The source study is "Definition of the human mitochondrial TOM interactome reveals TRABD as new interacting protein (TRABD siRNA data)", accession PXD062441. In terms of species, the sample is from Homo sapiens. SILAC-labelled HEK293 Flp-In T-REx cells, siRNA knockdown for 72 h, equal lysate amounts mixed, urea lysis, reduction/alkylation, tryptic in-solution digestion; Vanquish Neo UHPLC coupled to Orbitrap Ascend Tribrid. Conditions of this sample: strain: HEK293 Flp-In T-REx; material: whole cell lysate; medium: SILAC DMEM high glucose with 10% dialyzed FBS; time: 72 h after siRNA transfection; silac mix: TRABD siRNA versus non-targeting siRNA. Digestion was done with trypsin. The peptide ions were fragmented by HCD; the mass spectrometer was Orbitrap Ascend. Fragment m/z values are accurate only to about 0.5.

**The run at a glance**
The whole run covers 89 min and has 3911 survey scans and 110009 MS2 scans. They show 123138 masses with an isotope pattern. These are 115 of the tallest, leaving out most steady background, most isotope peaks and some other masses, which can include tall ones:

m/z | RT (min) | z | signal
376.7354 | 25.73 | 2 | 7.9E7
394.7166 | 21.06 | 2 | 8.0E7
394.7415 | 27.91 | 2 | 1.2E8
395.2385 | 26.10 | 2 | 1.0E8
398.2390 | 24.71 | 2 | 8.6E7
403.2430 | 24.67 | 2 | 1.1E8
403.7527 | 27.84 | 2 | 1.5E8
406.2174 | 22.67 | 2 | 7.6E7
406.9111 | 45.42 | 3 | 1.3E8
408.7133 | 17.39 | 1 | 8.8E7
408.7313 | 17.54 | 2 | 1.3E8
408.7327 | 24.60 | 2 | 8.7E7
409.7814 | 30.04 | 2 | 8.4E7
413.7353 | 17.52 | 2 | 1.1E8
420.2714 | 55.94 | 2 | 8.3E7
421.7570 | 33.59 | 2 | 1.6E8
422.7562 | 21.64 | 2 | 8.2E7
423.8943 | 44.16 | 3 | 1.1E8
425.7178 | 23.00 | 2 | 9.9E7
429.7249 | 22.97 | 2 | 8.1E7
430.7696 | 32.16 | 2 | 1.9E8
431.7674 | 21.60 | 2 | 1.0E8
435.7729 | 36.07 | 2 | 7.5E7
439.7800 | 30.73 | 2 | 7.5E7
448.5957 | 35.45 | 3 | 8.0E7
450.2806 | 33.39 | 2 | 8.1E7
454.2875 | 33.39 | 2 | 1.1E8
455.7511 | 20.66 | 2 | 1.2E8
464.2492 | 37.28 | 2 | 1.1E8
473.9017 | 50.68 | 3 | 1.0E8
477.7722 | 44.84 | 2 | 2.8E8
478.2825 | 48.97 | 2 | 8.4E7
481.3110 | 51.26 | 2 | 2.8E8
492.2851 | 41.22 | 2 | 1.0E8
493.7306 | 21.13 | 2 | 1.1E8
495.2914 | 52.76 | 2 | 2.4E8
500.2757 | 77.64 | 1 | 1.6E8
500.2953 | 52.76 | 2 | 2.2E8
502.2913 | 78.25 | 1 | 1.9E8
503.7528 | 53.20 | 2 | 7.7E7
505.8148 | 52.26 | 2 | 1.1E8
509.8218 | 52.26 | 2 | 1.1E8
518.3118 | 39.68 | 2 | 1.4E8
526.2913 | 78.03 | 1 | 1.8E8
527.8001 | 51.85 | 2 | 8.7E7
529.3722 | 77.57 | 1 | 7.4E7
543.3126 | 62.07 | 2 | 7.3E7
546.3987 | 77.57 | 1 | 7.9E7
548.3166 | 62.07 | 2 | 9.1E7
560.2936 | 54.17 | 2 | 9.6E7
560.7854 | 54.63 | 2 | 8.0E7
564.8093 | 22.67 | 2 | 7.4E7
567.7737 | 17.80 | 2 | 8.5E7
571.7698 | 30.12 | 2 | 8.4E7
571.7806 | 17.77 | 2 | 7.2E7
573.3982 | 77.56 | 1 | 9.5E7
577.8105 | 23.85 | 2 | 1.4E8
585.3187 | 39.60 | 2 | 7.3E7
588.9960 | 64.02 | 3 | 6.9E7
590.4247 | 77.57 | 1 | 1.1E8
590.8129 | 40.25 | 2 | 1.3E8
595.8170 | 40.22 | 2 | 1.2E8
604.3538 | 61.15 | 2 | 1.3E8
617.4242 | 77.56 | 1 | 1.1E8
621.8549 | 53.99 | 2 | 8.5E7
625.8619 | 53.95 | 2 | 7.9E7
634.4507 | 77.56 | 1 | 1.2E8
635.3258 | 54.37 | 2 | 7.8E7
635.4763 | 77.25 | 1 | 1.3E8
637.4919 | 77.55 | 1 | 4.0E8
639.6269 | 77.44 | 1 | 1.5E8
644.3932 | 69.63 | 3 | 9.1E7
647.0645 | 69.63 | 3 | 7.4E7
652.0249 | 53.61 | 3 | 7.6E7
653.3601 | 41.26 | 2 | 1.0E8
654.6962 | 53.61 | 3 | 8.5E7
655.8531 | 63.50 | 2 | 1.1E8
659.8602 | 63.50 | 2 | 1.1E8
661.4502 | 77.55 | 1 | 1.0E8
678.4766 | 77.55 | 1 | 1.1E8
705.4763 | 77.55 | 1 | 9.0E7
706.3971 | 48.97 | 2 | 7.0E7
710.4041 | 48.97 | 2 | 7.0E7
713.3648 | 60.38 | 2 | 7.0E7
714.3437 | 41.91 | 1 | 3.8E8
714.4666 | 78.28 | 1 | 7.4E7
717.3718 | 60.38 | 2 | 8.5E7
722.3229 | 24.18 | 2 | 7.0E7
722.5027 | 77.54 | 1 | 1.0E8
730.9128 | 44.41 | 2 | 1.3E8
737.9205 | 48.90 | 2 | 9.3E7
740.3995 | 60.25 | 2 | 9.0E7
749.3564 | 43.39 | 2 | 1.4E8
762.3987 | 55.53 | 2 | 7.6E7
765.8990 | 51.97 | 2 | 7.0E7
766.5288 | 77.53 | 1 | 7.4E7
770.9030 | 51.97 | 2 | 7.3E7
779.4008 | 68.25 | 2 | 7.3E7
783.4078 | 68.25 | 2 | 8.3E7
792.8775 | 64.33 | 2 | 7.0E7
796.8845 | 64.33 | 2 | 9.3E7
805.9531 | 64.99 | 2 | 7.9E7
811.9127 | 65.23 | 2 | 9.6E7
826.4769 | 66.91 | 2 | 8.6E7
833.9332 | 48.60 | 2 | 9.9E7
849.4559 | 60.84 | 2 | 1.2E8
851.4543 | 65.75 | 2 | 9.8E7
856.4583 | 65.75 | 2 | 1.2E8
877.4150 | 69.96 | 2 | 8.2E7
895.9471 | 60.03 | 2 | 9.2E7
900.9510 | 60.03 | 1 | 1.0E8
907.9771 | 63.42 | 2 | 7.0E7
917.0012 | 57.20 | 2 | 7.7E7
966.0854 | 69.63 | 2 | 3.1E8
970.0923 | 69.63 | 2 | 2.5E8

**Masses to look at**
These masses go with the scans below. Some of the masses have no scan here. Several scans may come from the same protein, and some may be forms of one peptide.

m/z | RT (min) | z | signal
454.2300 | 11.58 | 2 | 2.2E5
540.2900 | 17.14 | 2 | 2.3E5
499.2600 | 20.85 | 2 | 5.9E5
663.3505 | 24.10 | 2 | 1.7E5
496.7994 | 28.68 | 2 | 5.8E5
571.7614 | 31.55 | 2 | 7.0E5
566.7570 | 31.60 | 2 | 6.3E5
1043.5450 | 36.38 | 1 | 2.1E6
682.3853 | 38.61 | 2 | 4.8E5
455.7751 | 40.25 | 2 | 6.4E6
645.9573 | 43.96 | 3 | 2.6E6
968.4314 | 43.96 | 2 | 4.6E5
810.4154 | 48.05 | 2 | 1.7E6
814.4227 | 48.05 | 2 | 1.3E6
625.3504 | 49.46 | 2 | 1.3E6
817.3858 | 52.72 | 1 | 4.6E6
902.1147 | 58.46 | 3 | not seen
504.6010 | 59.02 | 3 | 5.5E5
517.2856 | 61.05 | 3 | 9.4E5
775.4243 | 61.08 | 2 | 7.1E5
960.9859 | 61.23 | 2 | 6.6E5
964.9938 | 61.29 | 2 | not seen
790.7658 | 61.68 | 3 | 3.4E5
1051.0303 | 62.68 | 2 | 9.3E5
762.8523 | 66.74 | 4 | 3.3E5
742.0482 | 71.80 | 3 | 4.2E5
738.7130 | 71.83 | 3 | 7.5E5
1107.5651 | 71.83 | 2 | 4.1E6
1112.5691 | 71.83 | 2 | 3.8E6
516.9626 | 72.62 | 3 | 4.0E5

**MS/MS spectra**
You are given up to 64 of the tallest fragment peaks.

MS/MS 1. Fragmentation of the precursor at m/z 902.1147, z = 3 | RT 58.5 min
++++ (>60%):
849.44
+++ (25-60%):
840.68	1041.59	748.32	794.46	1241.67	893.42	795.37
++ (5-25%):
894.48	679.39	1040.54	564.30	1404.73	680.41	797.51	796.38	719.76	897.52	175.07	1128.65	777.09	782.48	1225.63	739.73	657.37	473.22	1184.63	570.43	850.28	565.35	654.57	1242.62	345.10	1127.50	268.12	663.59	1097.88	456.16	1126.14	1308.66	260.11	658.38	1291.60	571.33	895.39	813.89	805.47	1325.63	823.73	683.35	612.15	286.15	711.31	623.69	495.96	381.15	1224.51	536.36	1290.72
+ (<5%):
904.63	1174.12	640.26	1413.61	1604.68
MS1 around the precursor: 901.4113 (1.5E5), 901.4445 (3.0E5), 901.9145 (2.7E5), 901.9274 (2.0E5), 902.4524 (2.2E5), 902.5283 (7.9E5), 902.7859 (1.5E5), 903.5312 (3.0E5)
Fragment ions: y5 at 536.36, y8 at 797.51, y21++ at 1097.88, b3 at 260.11, b7 at 612.15, b9 at 840.68, b13++ at 657.37, b21++ at 1041.59
Match: ATSPGPTDLETRSPSPISISSSETSSI
Confidence in the match: tentative
Runners-up: none
Source protein: Centrosome-associated protein 350 (CEP350, Q5VT06), if the peptide is right

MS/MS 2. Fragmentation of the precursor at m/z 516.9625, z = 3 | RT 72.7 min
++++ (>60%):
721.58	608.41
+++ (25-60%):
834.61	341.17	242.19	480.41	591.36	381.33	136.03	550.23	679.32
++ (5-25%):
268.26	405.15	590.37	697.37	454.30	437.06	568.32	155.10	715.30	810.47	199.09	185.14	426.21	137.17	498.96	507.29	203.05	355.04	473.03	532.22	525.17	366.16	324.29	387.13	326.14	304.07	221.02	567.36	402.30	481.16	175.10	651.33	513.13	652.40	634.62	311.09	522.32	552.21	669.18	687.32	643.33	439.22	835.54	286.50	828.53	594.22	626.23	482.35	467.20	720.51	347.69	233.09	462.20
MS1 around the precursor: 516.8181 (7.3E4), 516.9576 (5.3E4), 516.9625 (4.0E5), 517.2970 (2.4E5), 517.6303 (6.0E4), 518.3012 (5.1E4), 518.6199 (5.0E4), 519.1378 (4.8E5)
Fragment ions: y1 at 155.10, y2 at 268.26, y3 at 381.33, y4 at 480.41, y5 at 608.41, y6 at 721.58, y7 at 834.61, b2 at 203.05, b4 at 405.15, b5 at 568.32, b6 at 715.30, b2-H2O at 185.14, b4-H2O at 387.13, b5-H2O at 550.23, b8-H2O++ at 462.20, a2 at 175.10, Y immonium at 136.03, y7 isotope at 835.54
Match: TTSDYFLLQVLLK(+8.01)
Confidence in the match: firm
Runners-up: none
Source protein: SUMO-activating enzyme subunit 1 (SAE1, Q9UBE0)

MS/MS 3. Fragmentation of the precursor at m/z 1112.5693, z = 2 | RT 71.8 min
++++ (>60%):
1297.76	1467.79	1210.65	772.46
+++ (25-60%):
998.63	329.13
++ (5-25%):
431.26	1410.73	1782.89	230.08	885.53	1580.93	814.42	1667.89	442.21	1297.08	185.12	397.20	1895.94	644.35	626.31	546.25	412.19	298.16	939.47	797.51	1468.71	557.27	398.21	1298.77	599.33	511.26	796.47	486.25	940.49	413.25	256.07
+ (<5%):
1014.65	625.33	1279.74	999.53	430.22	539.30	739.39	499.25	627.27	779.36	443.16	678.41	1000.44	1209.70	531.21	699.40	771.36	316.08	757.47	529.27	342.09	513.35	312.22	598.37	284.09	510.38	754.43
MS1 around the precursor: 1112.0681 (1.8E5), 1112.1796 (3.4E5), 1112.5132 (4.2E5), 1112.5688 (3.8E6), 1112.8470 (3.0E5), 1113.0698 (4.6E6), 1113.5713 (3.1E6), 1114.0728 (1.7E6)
Fragment ions: y1 at 185.12, y2 at 284.09, y3 at 431.26, y4 at 546.25, y6 at 772.46, y7 at 885.53, y8 at 998.63, y10 at 1210.65, y11 at 1297.76, y12 at 1410.73, y13 at 1467.79, y14 at 1580.93, y15 at 1667.89, y16 at 1782.89, y17 at 1895.94, b2 at 230.08, b3 at 329.13, b4 at 442.21, b5 at 557.27, b6 at 644.35, b7 at 757.47, b8 at 814.42, b10 at 1014.65, y6-H2O at 754.43, y11-H2O at 1279.74, y17-H2O++ at 939.47, b3-NH3 at 312.22, b5-H2O at 539.30, b6-H2O at 626.31, b7-H2O at 739.39, b8-H2O at 796.47, b8-NH3 at 797.51, b12-NH3 at 1209.70, b4 isotope at 443.16, y8 isotope at 999.53, y11 isotope at 1298.77, y13 isotope at 1468.71
Match: NDVLDSLGISPDLLPEDFVR(+10.01)
Confidence in the match: firm
Runners-up: none
Source protein: SUMO-activating enzyme subunit 1 (SAE1, Q9UBE0)

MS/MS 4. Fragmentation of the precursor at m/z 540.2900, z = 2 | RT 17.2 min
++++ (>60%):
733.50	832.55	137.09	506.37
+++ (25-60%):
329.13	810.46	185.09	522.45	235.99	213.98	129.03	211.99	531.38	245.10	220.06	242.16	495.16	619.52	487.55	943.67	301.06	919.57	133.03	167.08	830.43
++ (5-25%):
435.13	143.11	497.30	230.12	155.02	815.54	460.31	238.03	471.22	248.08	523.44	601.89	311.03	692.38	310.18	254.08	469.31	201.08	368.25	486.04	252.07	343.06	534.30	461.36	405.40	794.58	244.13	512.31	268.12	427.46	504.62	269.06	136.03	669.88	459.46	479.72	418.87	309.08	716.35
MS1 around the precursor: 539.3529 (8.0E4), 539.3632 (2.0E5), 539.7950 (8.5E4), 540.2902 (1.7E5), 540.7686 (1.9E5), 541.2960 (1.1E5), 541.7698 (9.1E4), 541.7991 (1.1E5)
Fragment ions: y1 at 185.09, y4 at 506.37, y5 at 619.52, y6 at 733.50, y7 at 832.55, y8 at 919.57, y8++ at 460.31, b2 at 248.08, y1-H2O at 167.08, y7-NH3 at 815.54, b2-H2O at 230.12, b3-H2O at 329.13, a1 at 133.03, a2 at 220.06, precursor-H2O++ at 531.38
Match: C(+57.02)SVNLANK(+8.01)R(+10.01)
Confidence in the match: firm
Runners-up: none
Source protein: Isoform 1 of Four and a half LIM domains protein 1 (FHL1, Q13642-1) (or a close relative)

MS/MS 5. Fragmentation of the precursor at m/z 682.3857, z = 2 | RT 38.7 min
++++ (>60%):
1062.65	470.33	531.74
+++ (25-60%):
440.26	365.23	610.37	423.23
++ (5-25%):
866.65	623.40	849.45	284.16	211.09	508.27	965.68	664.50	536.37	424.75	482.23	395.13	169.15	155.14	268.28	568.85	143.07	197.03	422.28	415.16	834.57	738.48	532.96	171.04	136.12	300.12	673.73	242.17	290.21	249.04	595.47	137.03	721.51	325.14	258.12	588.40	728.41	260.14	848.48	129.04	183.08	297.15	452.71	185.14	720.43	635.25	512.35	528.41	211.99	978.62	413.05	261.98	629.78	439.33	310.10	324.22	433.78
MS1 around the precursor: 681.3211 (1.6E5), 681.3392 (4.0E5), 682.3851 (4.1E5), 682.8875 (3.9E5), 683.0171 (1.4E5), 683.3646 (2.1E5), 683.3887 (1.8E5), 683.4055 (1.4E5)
Fragment ions: y1 at 155.14, y2 at 242.17, y4 at 440.26, y6 at 610.37, y7 at 738.48, y8 at 866.65, y8++ at 433.78, y9 at 965.68, y10 at 1062.65, y10++ at 531.74, y11++ at 588.40, y4-H2O at 422.28, y4-NH3 at 423.23, y5-NH3 at 536.37, y7-H2O at 720.43, y8-H2O at 848.48, y8-NH3 at 849.45, b2-H2O at 171.04, b3-H2O at 284.16, a5 at 470.33
Match: STIPVQQGLPTSK(+8.01)
Confidence in the match: firm
Runners-up: none
Source protein: Zinc finger FYVE domain-containing protein 16 (ZFYVE16, Q7Z3T8)

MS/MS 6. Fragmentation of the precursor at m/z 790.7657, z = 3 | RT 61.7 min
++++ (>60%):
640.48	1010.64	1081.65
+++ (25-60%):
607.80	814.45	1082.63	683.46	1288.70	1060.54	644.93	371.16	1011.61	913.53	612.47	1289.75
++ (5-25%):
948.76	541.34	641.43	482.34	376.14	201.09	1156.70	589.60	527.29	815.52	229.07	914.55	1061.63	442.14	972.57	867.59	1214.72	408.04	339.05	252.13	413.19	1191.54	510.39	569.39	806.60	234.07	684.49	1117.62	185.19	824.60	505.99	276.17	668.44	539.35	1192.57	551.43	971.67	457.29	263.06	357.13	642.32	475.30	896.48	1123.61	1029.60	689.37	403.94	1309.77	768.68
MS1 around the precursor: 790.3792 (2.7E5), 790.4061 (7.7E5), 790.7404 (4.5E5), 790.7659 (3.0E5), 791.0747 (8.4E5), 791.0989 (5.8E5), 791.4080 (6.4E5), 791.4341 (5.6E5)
Fragment ions: no ion series assigned
Match: unassigned

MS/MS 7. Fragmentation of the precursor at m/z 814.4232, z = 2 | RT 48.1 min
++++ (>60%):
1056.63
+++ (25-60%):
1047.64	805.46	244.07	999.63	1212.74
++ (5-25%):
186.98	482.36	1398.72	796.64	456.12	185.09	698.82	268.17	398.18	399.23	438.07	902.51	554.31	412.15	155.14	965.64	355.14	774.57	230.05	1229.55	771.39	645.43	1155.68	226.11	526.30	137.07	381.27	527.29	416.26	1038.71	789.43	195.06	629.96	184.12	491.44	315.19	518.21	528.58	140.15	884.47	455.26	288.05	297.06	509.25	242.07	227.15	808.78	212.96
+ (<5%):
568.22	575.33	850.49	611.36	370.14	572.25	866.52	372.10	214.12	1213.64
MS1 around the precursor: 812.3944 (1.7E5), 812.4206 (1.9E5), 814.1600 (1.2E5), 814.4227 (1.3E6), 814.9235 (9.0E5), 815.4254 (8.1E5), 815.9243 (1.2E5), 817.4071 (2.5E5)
Fragment ions: y1 at 155.14, y2 at 268.17, y3 at 381.27, y4 at 482.36, y5 at 645.43, y6 at 774.57, y7 at 902.51, y8 at 999.63, y9 at 1056.63, y10 at 1155.68, y11 at 1212.74, y13 at 1398.72, b2 at 230.05, b4 at 416.26, b6 at 572.25, y1-H2O at 137.07, y7-H2O at 884.47, y8-H2O++ at 491.44, y9-H2O at 1038.71, b2-NH3 at 212.96, b4-H2O at 398.18, b5-H2O at 455.26, b5-NH3 at 456.12, b6-H2O at 554.31, b7-H2O at 611.36, b12-H2O at 1229.55, precursor-H2O++ at 805.46, y11 isotope at 1213.64
Match: QTGEGVGPQEYTLLK(+8.01)
Confidence in the match: firm
Runners-up: none
Source protein: Leucine--tRNA ligase, cytoplasmic (LARS1, Q9P2J5)

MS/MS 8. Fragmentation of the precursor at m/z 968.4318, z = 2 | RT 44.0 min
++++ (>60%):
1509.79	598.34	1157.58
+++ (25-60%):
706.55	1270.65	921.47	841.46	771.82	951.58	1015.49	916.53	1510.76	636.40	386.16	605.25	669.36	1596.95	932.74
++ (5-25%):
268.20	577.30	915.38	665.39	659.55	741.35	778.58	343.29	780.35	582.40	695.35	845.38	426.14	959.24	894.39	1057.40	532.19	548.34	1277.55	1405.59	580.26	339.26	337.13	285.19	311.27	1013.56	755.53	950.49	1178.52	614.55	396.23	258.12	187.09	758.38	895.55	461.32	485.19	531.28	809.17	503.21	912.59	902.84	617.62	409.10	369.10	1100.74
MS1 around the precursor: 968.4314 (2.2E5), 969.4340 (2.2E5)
Fragment ions: y3 at 386.16, y5 at 598.34, y6 at 758.38, y7 at 921.47, y7++ at 461.32, y10 at 1277.55, y11 at 1405.59, y12++ at 771.82, y13++ at 845.38, b4 at 531.28, b5 at 659.55, b7 at 916.53, b8 at 1015.49, b9 at 1178.52, y5-H2O at 580.26, y6-NH3 at 741.35, a4 at 503.21
Match: FVFHQEQVYC(+57.02)PDC(+57.02)AK(+8.01)
Confidence in the match: firm
Runners-up: none
Source protein: Isoform 1 of Four and a half LIM domains protein 1 (FHL1, Q13642-1) (or a close relative)

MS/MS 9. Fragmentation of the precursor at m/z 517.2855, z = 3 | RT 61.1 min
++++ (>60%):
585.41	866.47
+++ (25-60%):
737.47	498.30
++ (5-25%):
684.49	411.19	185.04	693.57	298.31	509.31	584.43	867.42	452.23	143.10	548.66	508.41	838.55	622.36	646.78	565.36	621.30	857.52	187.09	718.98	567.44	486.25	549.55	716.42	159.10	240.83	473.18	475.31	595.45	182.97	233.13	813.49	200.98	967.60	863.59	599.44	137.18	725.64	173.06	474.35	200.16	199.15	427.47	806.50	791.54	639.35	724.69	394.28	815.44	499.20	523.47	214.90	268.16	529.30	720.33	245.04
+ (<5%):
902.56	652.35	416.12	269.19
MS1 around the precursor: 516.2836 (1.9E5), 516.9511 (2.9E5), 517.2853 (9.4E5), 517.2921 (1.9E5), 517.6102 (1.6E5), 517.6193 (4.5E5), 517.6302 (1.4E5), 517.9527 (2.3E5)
Fragment ions: y1 at 185.04, y2 at 298.31, y3 at 411.19, y4 at 498.30, y5 at 585.41, y6 at 684.49, y7 at 813.49, b4 at 509.31, b5 at 622.36, b6 at 737.47, b7 at 866.47, y5-H2O at 567.44, a2 at 200.16, y4 isotope at 499.20, b7 isotope at 867.42
Match: NLR(+10.01)DIDEVSSLLR(+10.01)
Confidence in the match: firm
Runners-up: none
Source protein: T-complex protein 1 subunit theta (CCT8, P50990)

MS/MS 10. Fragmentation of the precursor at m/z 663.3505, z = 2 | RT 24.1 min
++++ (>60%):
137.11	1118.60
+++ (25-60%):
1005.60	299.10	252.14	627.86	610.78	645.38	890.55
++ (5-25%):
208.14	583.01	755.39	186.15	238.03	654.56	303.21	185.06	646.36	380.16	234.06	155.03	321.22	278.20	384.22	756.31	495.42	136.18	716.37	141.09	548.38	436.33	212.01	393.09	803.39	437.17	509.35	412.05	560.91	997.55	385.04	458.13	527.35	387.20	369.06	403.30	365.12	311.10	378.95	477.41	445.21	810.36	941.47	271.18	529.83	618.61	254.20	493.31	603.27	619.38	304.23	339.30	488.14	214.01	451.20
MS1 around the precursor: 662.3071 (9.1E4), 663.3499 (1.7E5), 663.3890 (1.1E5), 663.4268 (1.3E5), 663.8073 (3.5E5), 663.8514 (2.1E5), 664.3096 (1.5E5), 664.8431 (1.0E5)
Fragment ions: y1 at 155.03, y2 at 254.20, y6 at 716.37, y7 at 803.39, y8 at 890.55, y9 at 1005.60, y10 at 1118.60, y11++ at 627.86, b2 at 208.14, b3 at 321.22, b4 at 436.33, b9 at 941.47, y1-H2O at 137.11, b3-H2O at 303.21, a5 at 495.42, precursor-H2O++ at 654.56
Match: AK(+8.01)LDSSETTMVK(+8.01)
Confidence in the match: firm
Runners-up: none
Source protein: SUMO-activating enzyme subunit 1 (SAE1, Q9UBE0)

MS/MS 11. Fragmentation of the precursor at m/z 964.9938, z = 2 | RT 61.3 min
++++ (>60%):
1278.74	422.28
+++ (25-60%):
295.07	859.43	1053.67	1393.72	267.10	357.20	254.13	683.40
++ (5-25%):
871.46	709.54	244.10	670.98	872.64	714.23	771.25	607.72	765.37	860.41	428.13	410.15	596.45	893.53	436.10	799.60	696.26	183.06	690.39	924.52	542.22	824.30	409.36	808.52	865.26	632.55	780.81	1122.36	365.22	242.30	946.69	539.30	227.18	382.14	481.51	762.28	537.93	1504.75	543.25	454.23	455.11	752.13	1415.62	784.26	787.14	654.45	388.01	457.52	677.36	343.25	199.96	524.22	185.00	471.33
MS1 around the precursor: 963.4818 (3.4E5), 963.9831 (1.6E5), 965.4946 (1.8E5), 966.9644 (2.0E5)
Fragment ions: y2 at 254.13, y3 at 382.14, y4 at 481.51, y5 at 596.45, y6 at 709.54, y9 at 1053.67, y11 at 1278.74, y12 at 1393.72, b2 at 295.07, y3-NH3 at 365.22, y13-NH3 at 1504.75, b7-NH3 at 859.43, a2 at 267.10, b7-NH3 isotope at 860.41
Match: FFLQDPQSQELDVQVK(+8.01)
Confidence in the match: firm
Runners-up: none
Source protein: Extended synaptotagmin-1 (ESYT1, Q9BSJ8)

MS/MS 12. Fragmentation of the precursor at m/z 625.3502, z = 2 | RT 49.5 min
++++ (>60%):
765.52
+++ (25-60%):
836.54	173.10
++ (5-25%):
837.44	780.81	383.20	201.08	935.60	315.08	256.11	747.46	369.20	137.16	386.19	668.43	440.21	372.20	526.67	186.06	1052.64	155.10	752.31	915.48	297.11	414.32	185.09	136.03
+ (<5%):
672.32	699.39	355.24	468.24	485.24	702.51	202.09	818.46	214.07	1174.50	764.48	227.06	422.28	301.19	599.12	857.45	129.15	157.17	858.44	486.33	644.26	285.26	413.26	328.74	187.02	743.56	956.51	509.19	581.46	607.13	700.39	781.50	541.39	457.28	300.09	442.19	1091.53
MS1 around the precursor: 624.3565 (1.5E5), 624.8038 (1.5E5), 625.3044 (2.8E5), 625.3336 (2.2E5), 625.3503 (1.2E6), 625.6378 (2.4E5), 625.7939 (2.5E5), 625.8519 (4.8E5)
Fragment ions: y1 at 185.09, y5 at 668.43, y6 at 765.52, y6++ at 383.20, y7 at 836.54, y8 at 935.60, b2 at 201.08, b3 at 315.08, b4 at 414.32, b5 at 485.24, y6-H2O at 747.46, b3-H2O at 297.11, a2 at 173.10, a5 at 457.28, y7 isotope at 837.44
Match: LSNVAPPC(+57.02)ILR(+10.01)
Confidence in the match: firm
Runners-up: none
Source protein: Microtubule-associated protein RP/EB family member 3 (MAPRE3, Q9UPY8)

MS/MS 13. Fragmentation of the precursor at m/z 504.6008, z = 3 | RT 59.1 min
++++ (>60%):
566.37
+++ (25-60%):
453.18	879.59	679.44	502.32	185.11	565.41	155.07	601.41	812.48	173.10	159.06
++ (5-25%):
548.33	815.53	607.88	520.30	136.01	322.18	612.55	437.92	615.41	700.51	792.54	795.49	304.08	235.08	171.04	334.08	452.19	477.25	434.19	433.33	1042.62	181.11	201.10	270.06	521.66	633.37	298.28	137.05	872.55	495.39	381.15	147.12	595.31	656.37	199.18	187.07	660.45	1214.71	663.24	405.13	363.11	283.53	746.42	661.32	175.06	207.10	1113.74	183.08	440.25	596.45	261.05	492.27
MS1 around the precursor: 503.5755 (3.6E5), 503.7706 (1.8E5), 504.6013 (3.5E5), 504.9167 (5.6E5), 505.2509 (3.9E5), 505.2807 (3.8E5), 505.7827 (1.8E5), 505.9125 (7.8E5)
Fragment ions: y1 at 185.11, y2 at 322.18, y3 at 453.18, y4 at 566.37, y5 at 679.44, y6 at 792.54, y7 at 879.59, y7++ at 440.25, y8 at 1042.62, y9 at 1113.74, y10 at 1214.71, y10++ at 607.88, y11++ at 656.37, b2 at 201.10, b3 at 298.28, b6 at 633.37, b2-H2O at 183.08, a2 at 173.10, y4-H2O or y9-H2O++ at 548.33, Y immonium at 136.01
Match: EAPTAYSLLIMHR(+10.01)
Confidence in the match: firm
Runners-up: none
Source protein: Amidophosphoribosyltransferase (PPAT, Q06203)

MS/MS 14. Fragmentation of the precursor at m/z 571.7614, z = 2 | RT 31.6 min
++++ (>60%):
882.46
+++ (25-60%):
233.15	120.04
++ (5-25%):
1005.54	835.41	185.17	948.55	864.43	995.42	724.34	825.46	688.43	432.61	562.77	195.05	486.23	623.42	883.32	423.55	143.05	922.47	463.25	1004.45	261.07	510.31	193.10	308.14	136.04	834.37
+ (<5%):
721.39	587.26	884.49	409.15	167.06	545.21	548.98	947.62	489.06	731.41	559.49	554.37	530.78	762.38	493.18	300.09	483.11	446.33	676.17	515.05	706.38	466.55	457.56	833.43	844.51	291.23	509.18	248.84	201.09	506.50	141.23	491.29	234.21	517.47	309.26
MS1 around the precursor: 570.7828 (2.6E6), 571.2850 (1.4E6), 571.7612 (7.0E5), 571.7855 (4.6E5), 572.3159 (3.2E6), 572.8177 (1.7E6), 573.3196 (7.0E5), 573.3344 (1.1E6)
Fragment ions: y1 at 185.17, y3 at 463.25, y4 at 623.42, y5 at 724.34, y6 at 825.46, y7 at 882.46, y8 at 995.42, b2 at 261.07, y1-H2O at 167.06, y5-H2O at 706.38, y7-H2O at 864.43, a2 at 233.15, precursor-H2O++ at 562.77, Y immonium at 136.04, y7 isotope at 883.32
Match: FLGTTC(+57.02)YDR(+10.01)
Confidence in the match: firm
Runners-up: none
Source protein: U4/U6 small nuclear ribonucleoprotein Prp4 (PRPF4, O43172)

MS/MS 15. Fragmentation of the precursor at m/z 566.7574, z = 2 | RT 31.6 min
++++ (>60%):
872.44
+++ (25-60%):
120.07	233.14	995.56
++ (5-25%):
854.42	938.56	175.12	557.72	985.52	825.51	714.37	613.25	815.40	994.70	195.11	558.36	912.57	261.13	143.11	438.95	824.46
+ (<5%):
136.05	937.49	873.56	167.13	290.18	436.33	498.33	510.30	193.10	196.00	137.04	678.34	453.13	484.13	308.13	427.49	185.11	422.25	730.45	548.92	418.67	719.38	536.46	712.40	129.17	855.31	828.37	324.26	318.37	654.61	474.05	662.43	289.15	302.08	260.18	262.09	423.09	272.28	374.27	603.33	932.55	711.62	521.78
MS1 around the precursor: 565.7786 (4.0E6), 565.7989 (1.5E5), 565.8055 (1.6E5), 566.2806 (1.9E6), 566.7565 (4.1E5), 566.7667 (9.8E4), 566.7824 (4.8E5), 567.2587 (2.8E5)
Relative to scan 14, this peptide measures about 10.01 Da lighter. The peaks in common include that scan's b2. Shifted by that mass: that scan's y1 to 175.12, y4 to 613.25, y5 to 714.37, y6 to 815.40, y7 to 872.44.
Fragment ions: y1 at 175.12, y4 at 613.25, y5 at 714.37, y6 at 815.40, y7 at 872.44, y8 at 985.52, b2 at 261.13, b3 at 318.37, y2-H2O at 272.28, y3-NH3 at 436.33, y7-H2O at 854.42, b6-H2O at 662.43, b7-H2O at 825.51, a2 at 233.14, precursor-H2O++ at 557.72, Y immonium at 136.05, y7 isotope at 873.56
Match: FLGTTC(+57.02)YDR
Confidence in the match: firm
Runners-up: none
Source protein: U4/U6 small nuclear ribonucleoprotein Prp4 (PRPF4, O43172)

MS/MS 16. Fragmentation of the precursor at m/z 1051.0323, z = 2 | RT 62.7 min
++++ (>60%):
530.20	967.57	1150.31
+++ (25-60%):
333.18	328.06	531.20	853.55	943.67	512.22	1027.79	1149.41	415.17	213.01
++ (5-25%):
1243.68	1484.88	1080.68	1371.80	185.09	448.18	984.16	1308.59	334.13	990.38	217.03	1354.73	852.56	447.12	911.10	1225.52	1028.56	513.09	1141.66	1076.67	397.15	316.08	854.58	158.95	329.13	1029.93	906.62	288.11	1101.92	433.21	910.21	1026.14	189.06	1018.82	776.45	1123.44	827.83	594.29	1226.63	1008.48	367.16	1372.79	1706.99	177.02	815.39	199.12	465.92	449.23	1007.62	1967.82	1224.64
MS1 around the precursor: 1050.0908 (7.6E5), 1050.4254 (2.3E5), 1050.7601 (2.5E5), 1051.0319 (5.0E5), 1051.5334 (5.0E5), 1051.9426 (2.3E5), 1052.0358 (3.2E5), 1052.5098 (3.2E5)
Fragment ions: y1 at 185.09, y8 at 967.57, y9 at 1080.68, y10 at 1243.68, y11 at 1371.80, y12 at 1484.88, y7-H2O at 852.56, y7-NH3 at 853.55, y11-NH3 at 1354.73, y7-NH3 isotope at 854.58, y11 isotope at 1372.79
Match: VAASC(+57.02)GAIQYIPTELDQVR(+10.01)
Confidence in the match: good
Runners-up: none
Source protein: Eukaryotic translation initiation factor 3 subunit M (EIF3M, Q7L2H7)

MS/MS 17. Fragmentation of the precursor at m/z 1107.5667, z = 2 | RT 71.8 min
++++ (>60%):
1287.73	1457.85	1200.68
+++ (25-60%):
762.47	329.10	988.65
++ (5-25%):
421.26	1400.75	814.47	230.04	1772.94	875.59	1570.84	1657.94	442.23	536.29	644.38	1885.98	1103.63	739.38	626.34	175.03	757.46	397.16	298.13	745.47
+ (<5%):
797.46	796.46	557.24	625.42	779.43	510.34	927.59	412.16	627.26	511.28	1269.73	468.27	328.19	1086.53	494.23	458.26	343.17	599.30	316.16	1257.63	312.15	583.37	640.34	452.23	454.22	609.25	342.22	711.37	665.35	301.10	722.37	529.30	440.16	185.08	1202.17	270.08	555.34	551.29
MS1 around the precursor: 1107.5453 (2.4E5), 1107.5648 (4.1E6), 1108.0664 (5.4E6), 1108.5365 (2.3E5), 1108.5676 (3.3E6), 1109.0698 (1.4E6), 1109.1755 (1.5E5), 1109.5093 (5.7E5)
Compared with scan 3, this peptide measures about 10.01 Da lighter. Shared peaks include scan 3's b2, b3, b4, b5, b6, b7 and b8. Shifted by that mass: that scan's y1 to 175.03, y3 to 421.26, y4 to 536.29, y6 to 762.47, y7 to 875.59.
Fragment ions: y1 at 175.03, y3 at 421.26, y4 at 536.29, y5 at 665.35, y6 at 762.47, y7 at 875.59, y8 at 988.65, y9 at 1103.63, y10 at 1200.68, y11 at 1287.73, y12 at 1400.75, y13 at 1457.85, y14 at 1570.84, y15 at 1657.94, y16 at 1772.94, y17 at 1885.98, b2 at 230.04, b3 at 329.10, b4 at 442.23, b5 at 557.24, b6 at 644.38, b7 at 757.46, b8 at 814.47, b9 at 927.59, y6-NH3 at 745.47, y9-NH3 at 1086.53, y11-H2O at 1269.73, b3-NH3 at 312.15, b6-H2O at 626.34, b7-H2O at 739.38, b8-H2O at 796.46, b8-NH3 at 797.46, a3 at 301.10, a5 at 529.30
Match: NDVLDSLGISPDLLPEDFVR
Confidence in the match: firm
Runners-up: none
Source protein: SUMO-activating enzyme subunit 1 (SAE1, Q9UBE0)

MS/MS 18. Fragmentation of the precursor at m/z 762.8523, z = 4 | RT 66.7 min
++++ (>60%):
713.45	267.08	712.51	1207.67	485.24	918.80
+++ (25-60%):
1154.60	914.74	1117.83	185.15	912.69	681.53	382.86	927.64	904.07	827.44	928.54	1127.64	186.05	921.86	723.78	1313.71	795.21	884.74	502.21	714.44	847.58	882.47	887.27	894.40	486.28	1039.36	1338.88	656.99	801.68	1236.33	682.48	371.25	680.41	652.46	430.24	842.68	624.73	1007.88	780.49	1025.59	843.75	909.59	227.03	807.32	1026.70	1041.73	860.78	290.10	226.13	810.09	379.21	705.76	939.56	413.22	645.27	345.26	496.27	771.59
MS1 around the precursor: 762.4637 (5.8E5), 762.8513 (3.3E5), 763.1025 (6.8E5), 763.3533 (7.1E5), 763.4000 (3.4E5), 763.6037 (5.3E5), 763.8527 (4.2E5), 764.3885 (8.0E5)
Fragment ions: y3 at 413.22, y11 at 1338.88, y12++ at 705.76, y16++ at 939.56, y17++ at 1007.88, y19++ at 1117.83, b4++ at 227.03, b3-NH3 at 379.21, a2 at 267.08
Match: FFTGDVFGYHGYTFANLGEHEFVEEK(+8.01)
Confidence in the match: speculative
Runners-up: none
Source protein: SUMO-activating enzyme subunit 1 (SAE1, Q9UBE0), if the peptide is right

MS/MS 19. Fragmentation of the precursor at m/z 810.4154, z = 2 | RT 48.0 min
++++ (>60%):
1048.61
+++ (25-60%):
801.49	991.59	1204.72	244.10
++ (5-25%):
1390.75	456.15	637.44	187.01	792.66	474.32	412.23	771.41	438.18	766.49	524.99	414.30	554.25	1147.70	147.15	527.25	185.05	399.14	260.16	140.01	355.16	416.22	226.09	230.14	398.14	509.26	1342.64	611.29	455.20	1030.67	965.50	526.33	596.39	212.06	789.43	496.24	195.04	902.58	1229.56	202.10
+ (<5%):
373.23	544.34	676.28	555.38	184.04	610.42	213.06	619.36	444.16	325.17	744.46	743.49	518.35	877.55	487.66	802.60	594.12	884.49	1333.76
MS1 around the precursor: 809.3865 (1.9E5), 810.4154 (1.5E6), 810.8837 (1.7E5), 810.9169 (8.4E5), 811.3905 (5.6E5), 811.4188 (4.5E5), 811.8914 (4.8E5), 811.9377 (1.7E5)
Compared with scan 7, this peptide measures about 8.02 Da lighter. The peaks in common include that scan's b2 and b4. Shifted by that mass: scan 7's y1 to 147.15, y2 to 260.16, y3 to 373.23, y4 to 474.32, y5 to 637.44.
Fragment ions: y1 at 147.15, y2 at 260.16, y3 at 373.23, y4 at 474.32, y5 at 637.44, y6 at 766.49, y8 at 991.59, y8++ at 496.24, y9 at 1048.61, y9++ at 524.99, y10 at 1147.70, y11 at 1204.72, y12 at 1333.76, y13 at 1390.75, b2 at 230.14, b4 at 416.22, y5-H2O at 619.36, y7-NH3 at 877.55, y9-H2O at 1030.67, b2-H2O at 212.06, b4-H2O at 398.14, b4-NH3 at 399.14, b5-H2O at 455.20, b5-NH3 at 456.15, b6-H2O at 554.25, b7-H2O at 611.29, b10-H2O at 965.50, b12-H2O at 1229.56, b13-H2O at 1342.64, a2 at 202.10, a6 at 544.34, precursor-H2O++ at 801.49
Match: QTGEGVGPQEYTLLK
Confidence in the match: firm
Runners-up: none
Source protein: Leucine--tRNA ligase, cytoplasmic (LARS1, Q9P2J5)

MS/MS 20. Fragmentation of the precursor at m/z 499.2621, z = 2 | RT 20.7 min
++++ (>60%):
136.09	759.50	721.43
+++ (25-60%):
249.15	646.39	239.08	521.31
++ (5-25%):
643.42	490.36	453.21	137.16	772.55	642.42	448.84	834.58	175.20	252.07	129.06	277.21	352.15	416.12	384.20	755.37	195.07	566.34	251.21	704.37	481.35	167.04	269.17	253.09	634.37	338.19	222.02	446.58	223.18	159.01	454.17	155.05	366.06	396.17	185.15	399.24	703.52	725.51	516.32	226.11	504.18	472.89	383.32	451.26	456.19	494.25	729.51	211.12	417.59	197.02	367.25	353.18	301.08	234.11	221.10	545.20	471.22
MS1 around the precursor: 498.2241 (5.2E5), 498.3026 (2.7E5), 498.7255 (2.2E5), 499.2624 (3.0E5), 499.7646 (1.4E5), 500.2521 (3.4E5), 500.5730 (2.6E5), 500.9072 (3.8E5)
Fragment ions: y1 at 155.05, y2 at 269.17, y3 at 384.20, y4 at 521.31, y5 at 634.37, y6 at 721.43, y7 at 834.58, b2 at 277.21, b6 at 729.51, y2-H2O at 251.21, y6-NH3 at 704.37, a2 at 249.15, precursor-H2O++ at 490.36
Match: YLSLHDNK(+8.01)
Confidence in the match: firm
Runners-up: none
Source protein: WD repeat-containing protein 82 (WDR82, Q6UXN9)

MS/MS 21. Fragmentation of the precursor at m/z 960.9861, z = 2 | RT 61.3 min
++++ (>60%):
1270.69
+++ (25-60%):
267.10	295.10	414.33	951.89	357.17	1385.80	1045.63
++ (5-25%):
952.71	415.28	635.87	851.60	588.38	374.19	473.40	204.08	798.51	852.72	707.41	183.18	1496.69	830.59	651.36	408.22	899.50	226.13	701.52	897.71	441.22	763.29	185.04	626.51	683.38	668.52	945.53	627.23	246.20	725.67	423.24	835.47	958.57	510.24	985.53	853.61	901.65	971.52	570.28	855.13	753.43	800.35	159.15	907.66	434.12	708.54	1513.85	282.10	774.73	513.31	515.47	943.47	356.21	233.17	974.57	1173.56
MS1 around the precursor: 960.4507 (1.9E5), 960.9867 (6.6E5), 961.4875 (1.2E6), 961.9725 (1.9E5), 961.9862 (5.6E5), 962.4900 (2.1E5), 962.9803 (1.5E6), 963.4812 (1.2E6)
Compared with scan 11, the neutral mass is about 8.02 Da lighter. The peaks in common include scan 11's b2. Shifted by that mass: scan 11's y2 to 246.20, y3 to 374.19, y4 to 473.40, y5 to 588.38, y6 to 701.52.
Fragment ions: y2 at 246.20, y3 at 374.19, y4 at 473.40, y5 at 588.38, y6 at 701.52, y7 at 830.59, y8 at 958.57, y9 at 1045.63, y10 at 1173.56, y11 at 1270.69, y11++ at 635.87, y12 at 1385.80, y13 at 1513.85, b2 at 295.10, b3 at 408.22, b5 at 651.36, y3-H2O at 356.21, y3-NH3 at 357.17, b8-H2O at 945.53, a2 at 267.10, precursor-H2O++ at 951.89
Match: FFLQDPQSQELDVQVK
Confidence in the match: firm
Runners-up: none
Source protein: Extended synaptotagmin-1 (ESYT1, Q9BSJ8)

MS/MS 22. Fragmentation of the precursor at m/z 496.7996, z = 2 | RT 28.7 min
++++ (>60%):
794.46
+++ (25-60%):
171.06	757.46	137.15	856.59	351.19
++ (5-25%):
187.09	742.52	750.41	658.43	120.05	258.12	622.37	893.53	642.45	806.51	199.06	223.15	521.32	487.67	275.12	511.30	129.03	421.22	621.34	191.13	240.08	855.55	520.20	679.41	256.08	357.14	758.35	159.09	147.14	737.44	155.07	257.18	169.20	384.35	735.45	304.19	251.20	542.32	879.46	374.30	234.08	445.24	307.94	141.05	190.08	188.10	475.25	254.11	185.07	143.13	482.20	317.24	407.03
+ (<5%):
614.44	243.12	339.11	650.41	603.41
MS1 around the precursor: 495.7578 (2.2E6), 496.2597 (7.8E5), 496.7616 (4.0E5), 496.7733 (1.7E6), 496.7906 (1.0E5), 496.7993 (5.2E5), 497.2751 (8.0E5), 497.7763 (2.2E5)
Fragment ions: y1 at 155.07, y2 at 254.11, y3 at 351.19, y4 at 511.30, y5 at 658.43, y6 at 757.46, y7 at 856.59, b5 at 642.45, y1-H2O at 137.15, b3-H2O at 317.24, a5 at 614.44, precursor-H2O++ at 487.67, F immonium at 120.05, y6 isotope at 758.35
Match: K(+8.01)VVFC(+57.02)PVK(+8.01)
Confidence in the match: firm
Runners-up: none
Source protein: SUMO-activating enzyme subunit 1 (SAE1, Q9UBE0)

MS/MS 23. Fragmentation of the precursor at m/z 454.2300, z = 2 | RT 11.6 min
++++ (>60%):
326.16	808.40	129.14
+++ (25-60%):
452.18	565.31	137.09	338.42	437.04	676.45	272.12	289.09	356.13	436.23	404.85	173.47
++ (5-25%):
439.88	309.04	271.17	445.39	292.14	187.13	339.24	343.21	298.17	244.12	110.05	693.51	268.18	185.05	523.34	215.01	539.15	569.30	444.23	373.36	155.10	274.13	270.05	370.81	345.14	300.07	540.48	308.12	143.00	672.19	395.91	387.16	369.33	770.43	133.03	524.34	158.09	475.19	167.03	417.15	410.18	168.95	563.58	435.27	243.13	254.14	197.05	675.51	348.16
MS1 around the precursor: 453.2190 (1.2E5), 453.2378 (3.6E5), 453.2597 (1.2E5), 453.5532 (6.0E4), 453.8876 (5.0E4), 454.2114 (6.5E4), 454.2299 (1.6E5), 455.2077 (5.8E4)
Fragment ions: y1 at 155.10, y2 at 292.14, y3 at 452.18, y4 at 565.31, y5 at 693.51, y6 at 808.40, y6++ at 404.85, b2 at 215.01, b3 at 343.21, y1-H2O at 137.09, b2-H2O at 197.05, b3-NH3 at 326.16, a2 at 187.13, precursor-H2O++ at 445.39, H immonium at 110.05
Match: VDQIC(+57.02)HK(+8.01)
Confidence in the match: firm
Runners-up: none
Source protein: SUMO-activating enzyme subunit 1 (SAE1, Q9UBE0)

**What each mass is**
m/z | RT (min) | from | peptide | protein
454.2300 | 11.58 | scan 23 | VDQIC(+57.02)HK(+8.01) | SAE1
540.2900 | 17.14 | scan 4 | C(+57.02)SVNLANK(+8.01)R(+10.01) | FHL1 (or a close relative)
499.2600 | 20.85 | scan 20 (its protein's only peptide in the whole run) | YLSLHDNK(+8.01) | WDR82 (rests on one peptide)
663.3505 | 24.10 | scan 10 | AK(+8.01)LDSSETTMVK(+8.01) | SAE1
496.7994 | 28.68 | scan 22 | K(+8.01)VVFC(+57.02)PVK(+8.01) | SAE1
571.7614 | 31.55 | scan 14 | FLGTTC(+57.02)YDR(+10.01) | PRPF4
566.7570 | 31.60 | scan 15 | FLGTTC(+57.02)YDR | PRPF4
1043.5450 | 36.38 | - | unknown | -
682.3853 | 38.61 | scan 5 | STIPVQQGLPTSK(+8.01) | ZFYVE16
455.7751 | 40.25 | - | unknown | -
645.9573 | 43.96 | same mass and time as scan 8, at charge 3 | FVFHQEQVYC(+57.02)PDC(+57.02)AK(+8.01) | FHL1 (or a close relative)
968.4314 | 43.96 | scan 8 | FVFHQEQVYC(+57.02)PDC(+57.02)AK(+8.01) | FHL1 (or a close relative)
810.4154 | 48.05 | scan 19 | QTGEGVGPQEYTLLK | LARS1
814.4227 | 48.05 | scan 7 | QTGEGVGPQEYTLLK(+8.01) | LARS1
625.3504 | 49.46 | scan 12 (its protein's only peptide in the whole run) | LSNVAPPC(+57.02)ILR(+10.01) | MAPRE3 (rests on one peptide)
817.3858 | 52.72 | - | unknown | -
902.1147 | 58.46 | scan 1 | ATSPGPTDLETRSPSPISISSSETSSI (uncertain) | CEP350, if the peptide is right
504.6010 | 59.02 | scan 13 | EAPTAYSLLIMHR(+10.01) | PPAT
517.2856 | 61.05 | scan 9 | NLR(+10.01)DIDEVSSLLR(+10.01) | CCT8
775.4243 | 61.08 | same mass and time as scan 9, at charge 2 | NLR(+10.01)DIDEVSSLLR(+10.01) | CCT8
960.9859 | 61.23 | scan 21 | FFLQDPQSQELDVQVK | ESYT1
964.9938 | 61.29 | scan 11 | FFLQDPQSQELDVQVK(+8.01) | ESYT1
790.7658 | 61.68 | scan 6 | unknown | -
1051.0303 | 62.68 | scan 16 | VAASC(+57.02)GAIQYIPTELDQVR(+10.01) | EIF3M
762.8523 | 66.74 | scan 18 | FFTGDVFGYHGYTFANLGEHEFVEEK(+8.01) (only a guess) | SAE1, if the peptide is right
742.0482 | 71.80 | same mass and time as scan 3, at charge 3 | NDVLDSLGISPDLLPEDFVR(+10.01) | SAE1
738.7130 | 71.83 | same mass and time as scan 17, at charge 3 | NDVLDSLGISPDLLPEDFVR | SAE1
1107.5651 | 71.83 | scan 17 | NDVLDSLGISPDLLPEDFVR | SAE1
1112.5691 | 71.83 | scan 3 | NDVLDSLGISPDLLPEDFVR(+10.01) | SAE1
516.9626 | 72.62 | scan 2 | TTSDYFLLQVLLK(+8.01) | SAE1

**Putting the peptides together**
- Scans 2, 3, 10, 17, 22 and 23: 5 peptides of SUMO-activating enzyme subunit 1 (SAE1, Q9UBE0). These scans cover residues 142-148, 197-208, 210-217, 236-248 and 274-293 of its 346 residues. Scan 18 may belong here too.
- Scans 4 and 8: 2 peptides of Isoform 1 of Four and a half LIM domains protein 1 (FHL1, Q13642-1). These scans cover residues 255-278 of its 280 residues. Each could also come from a close relative.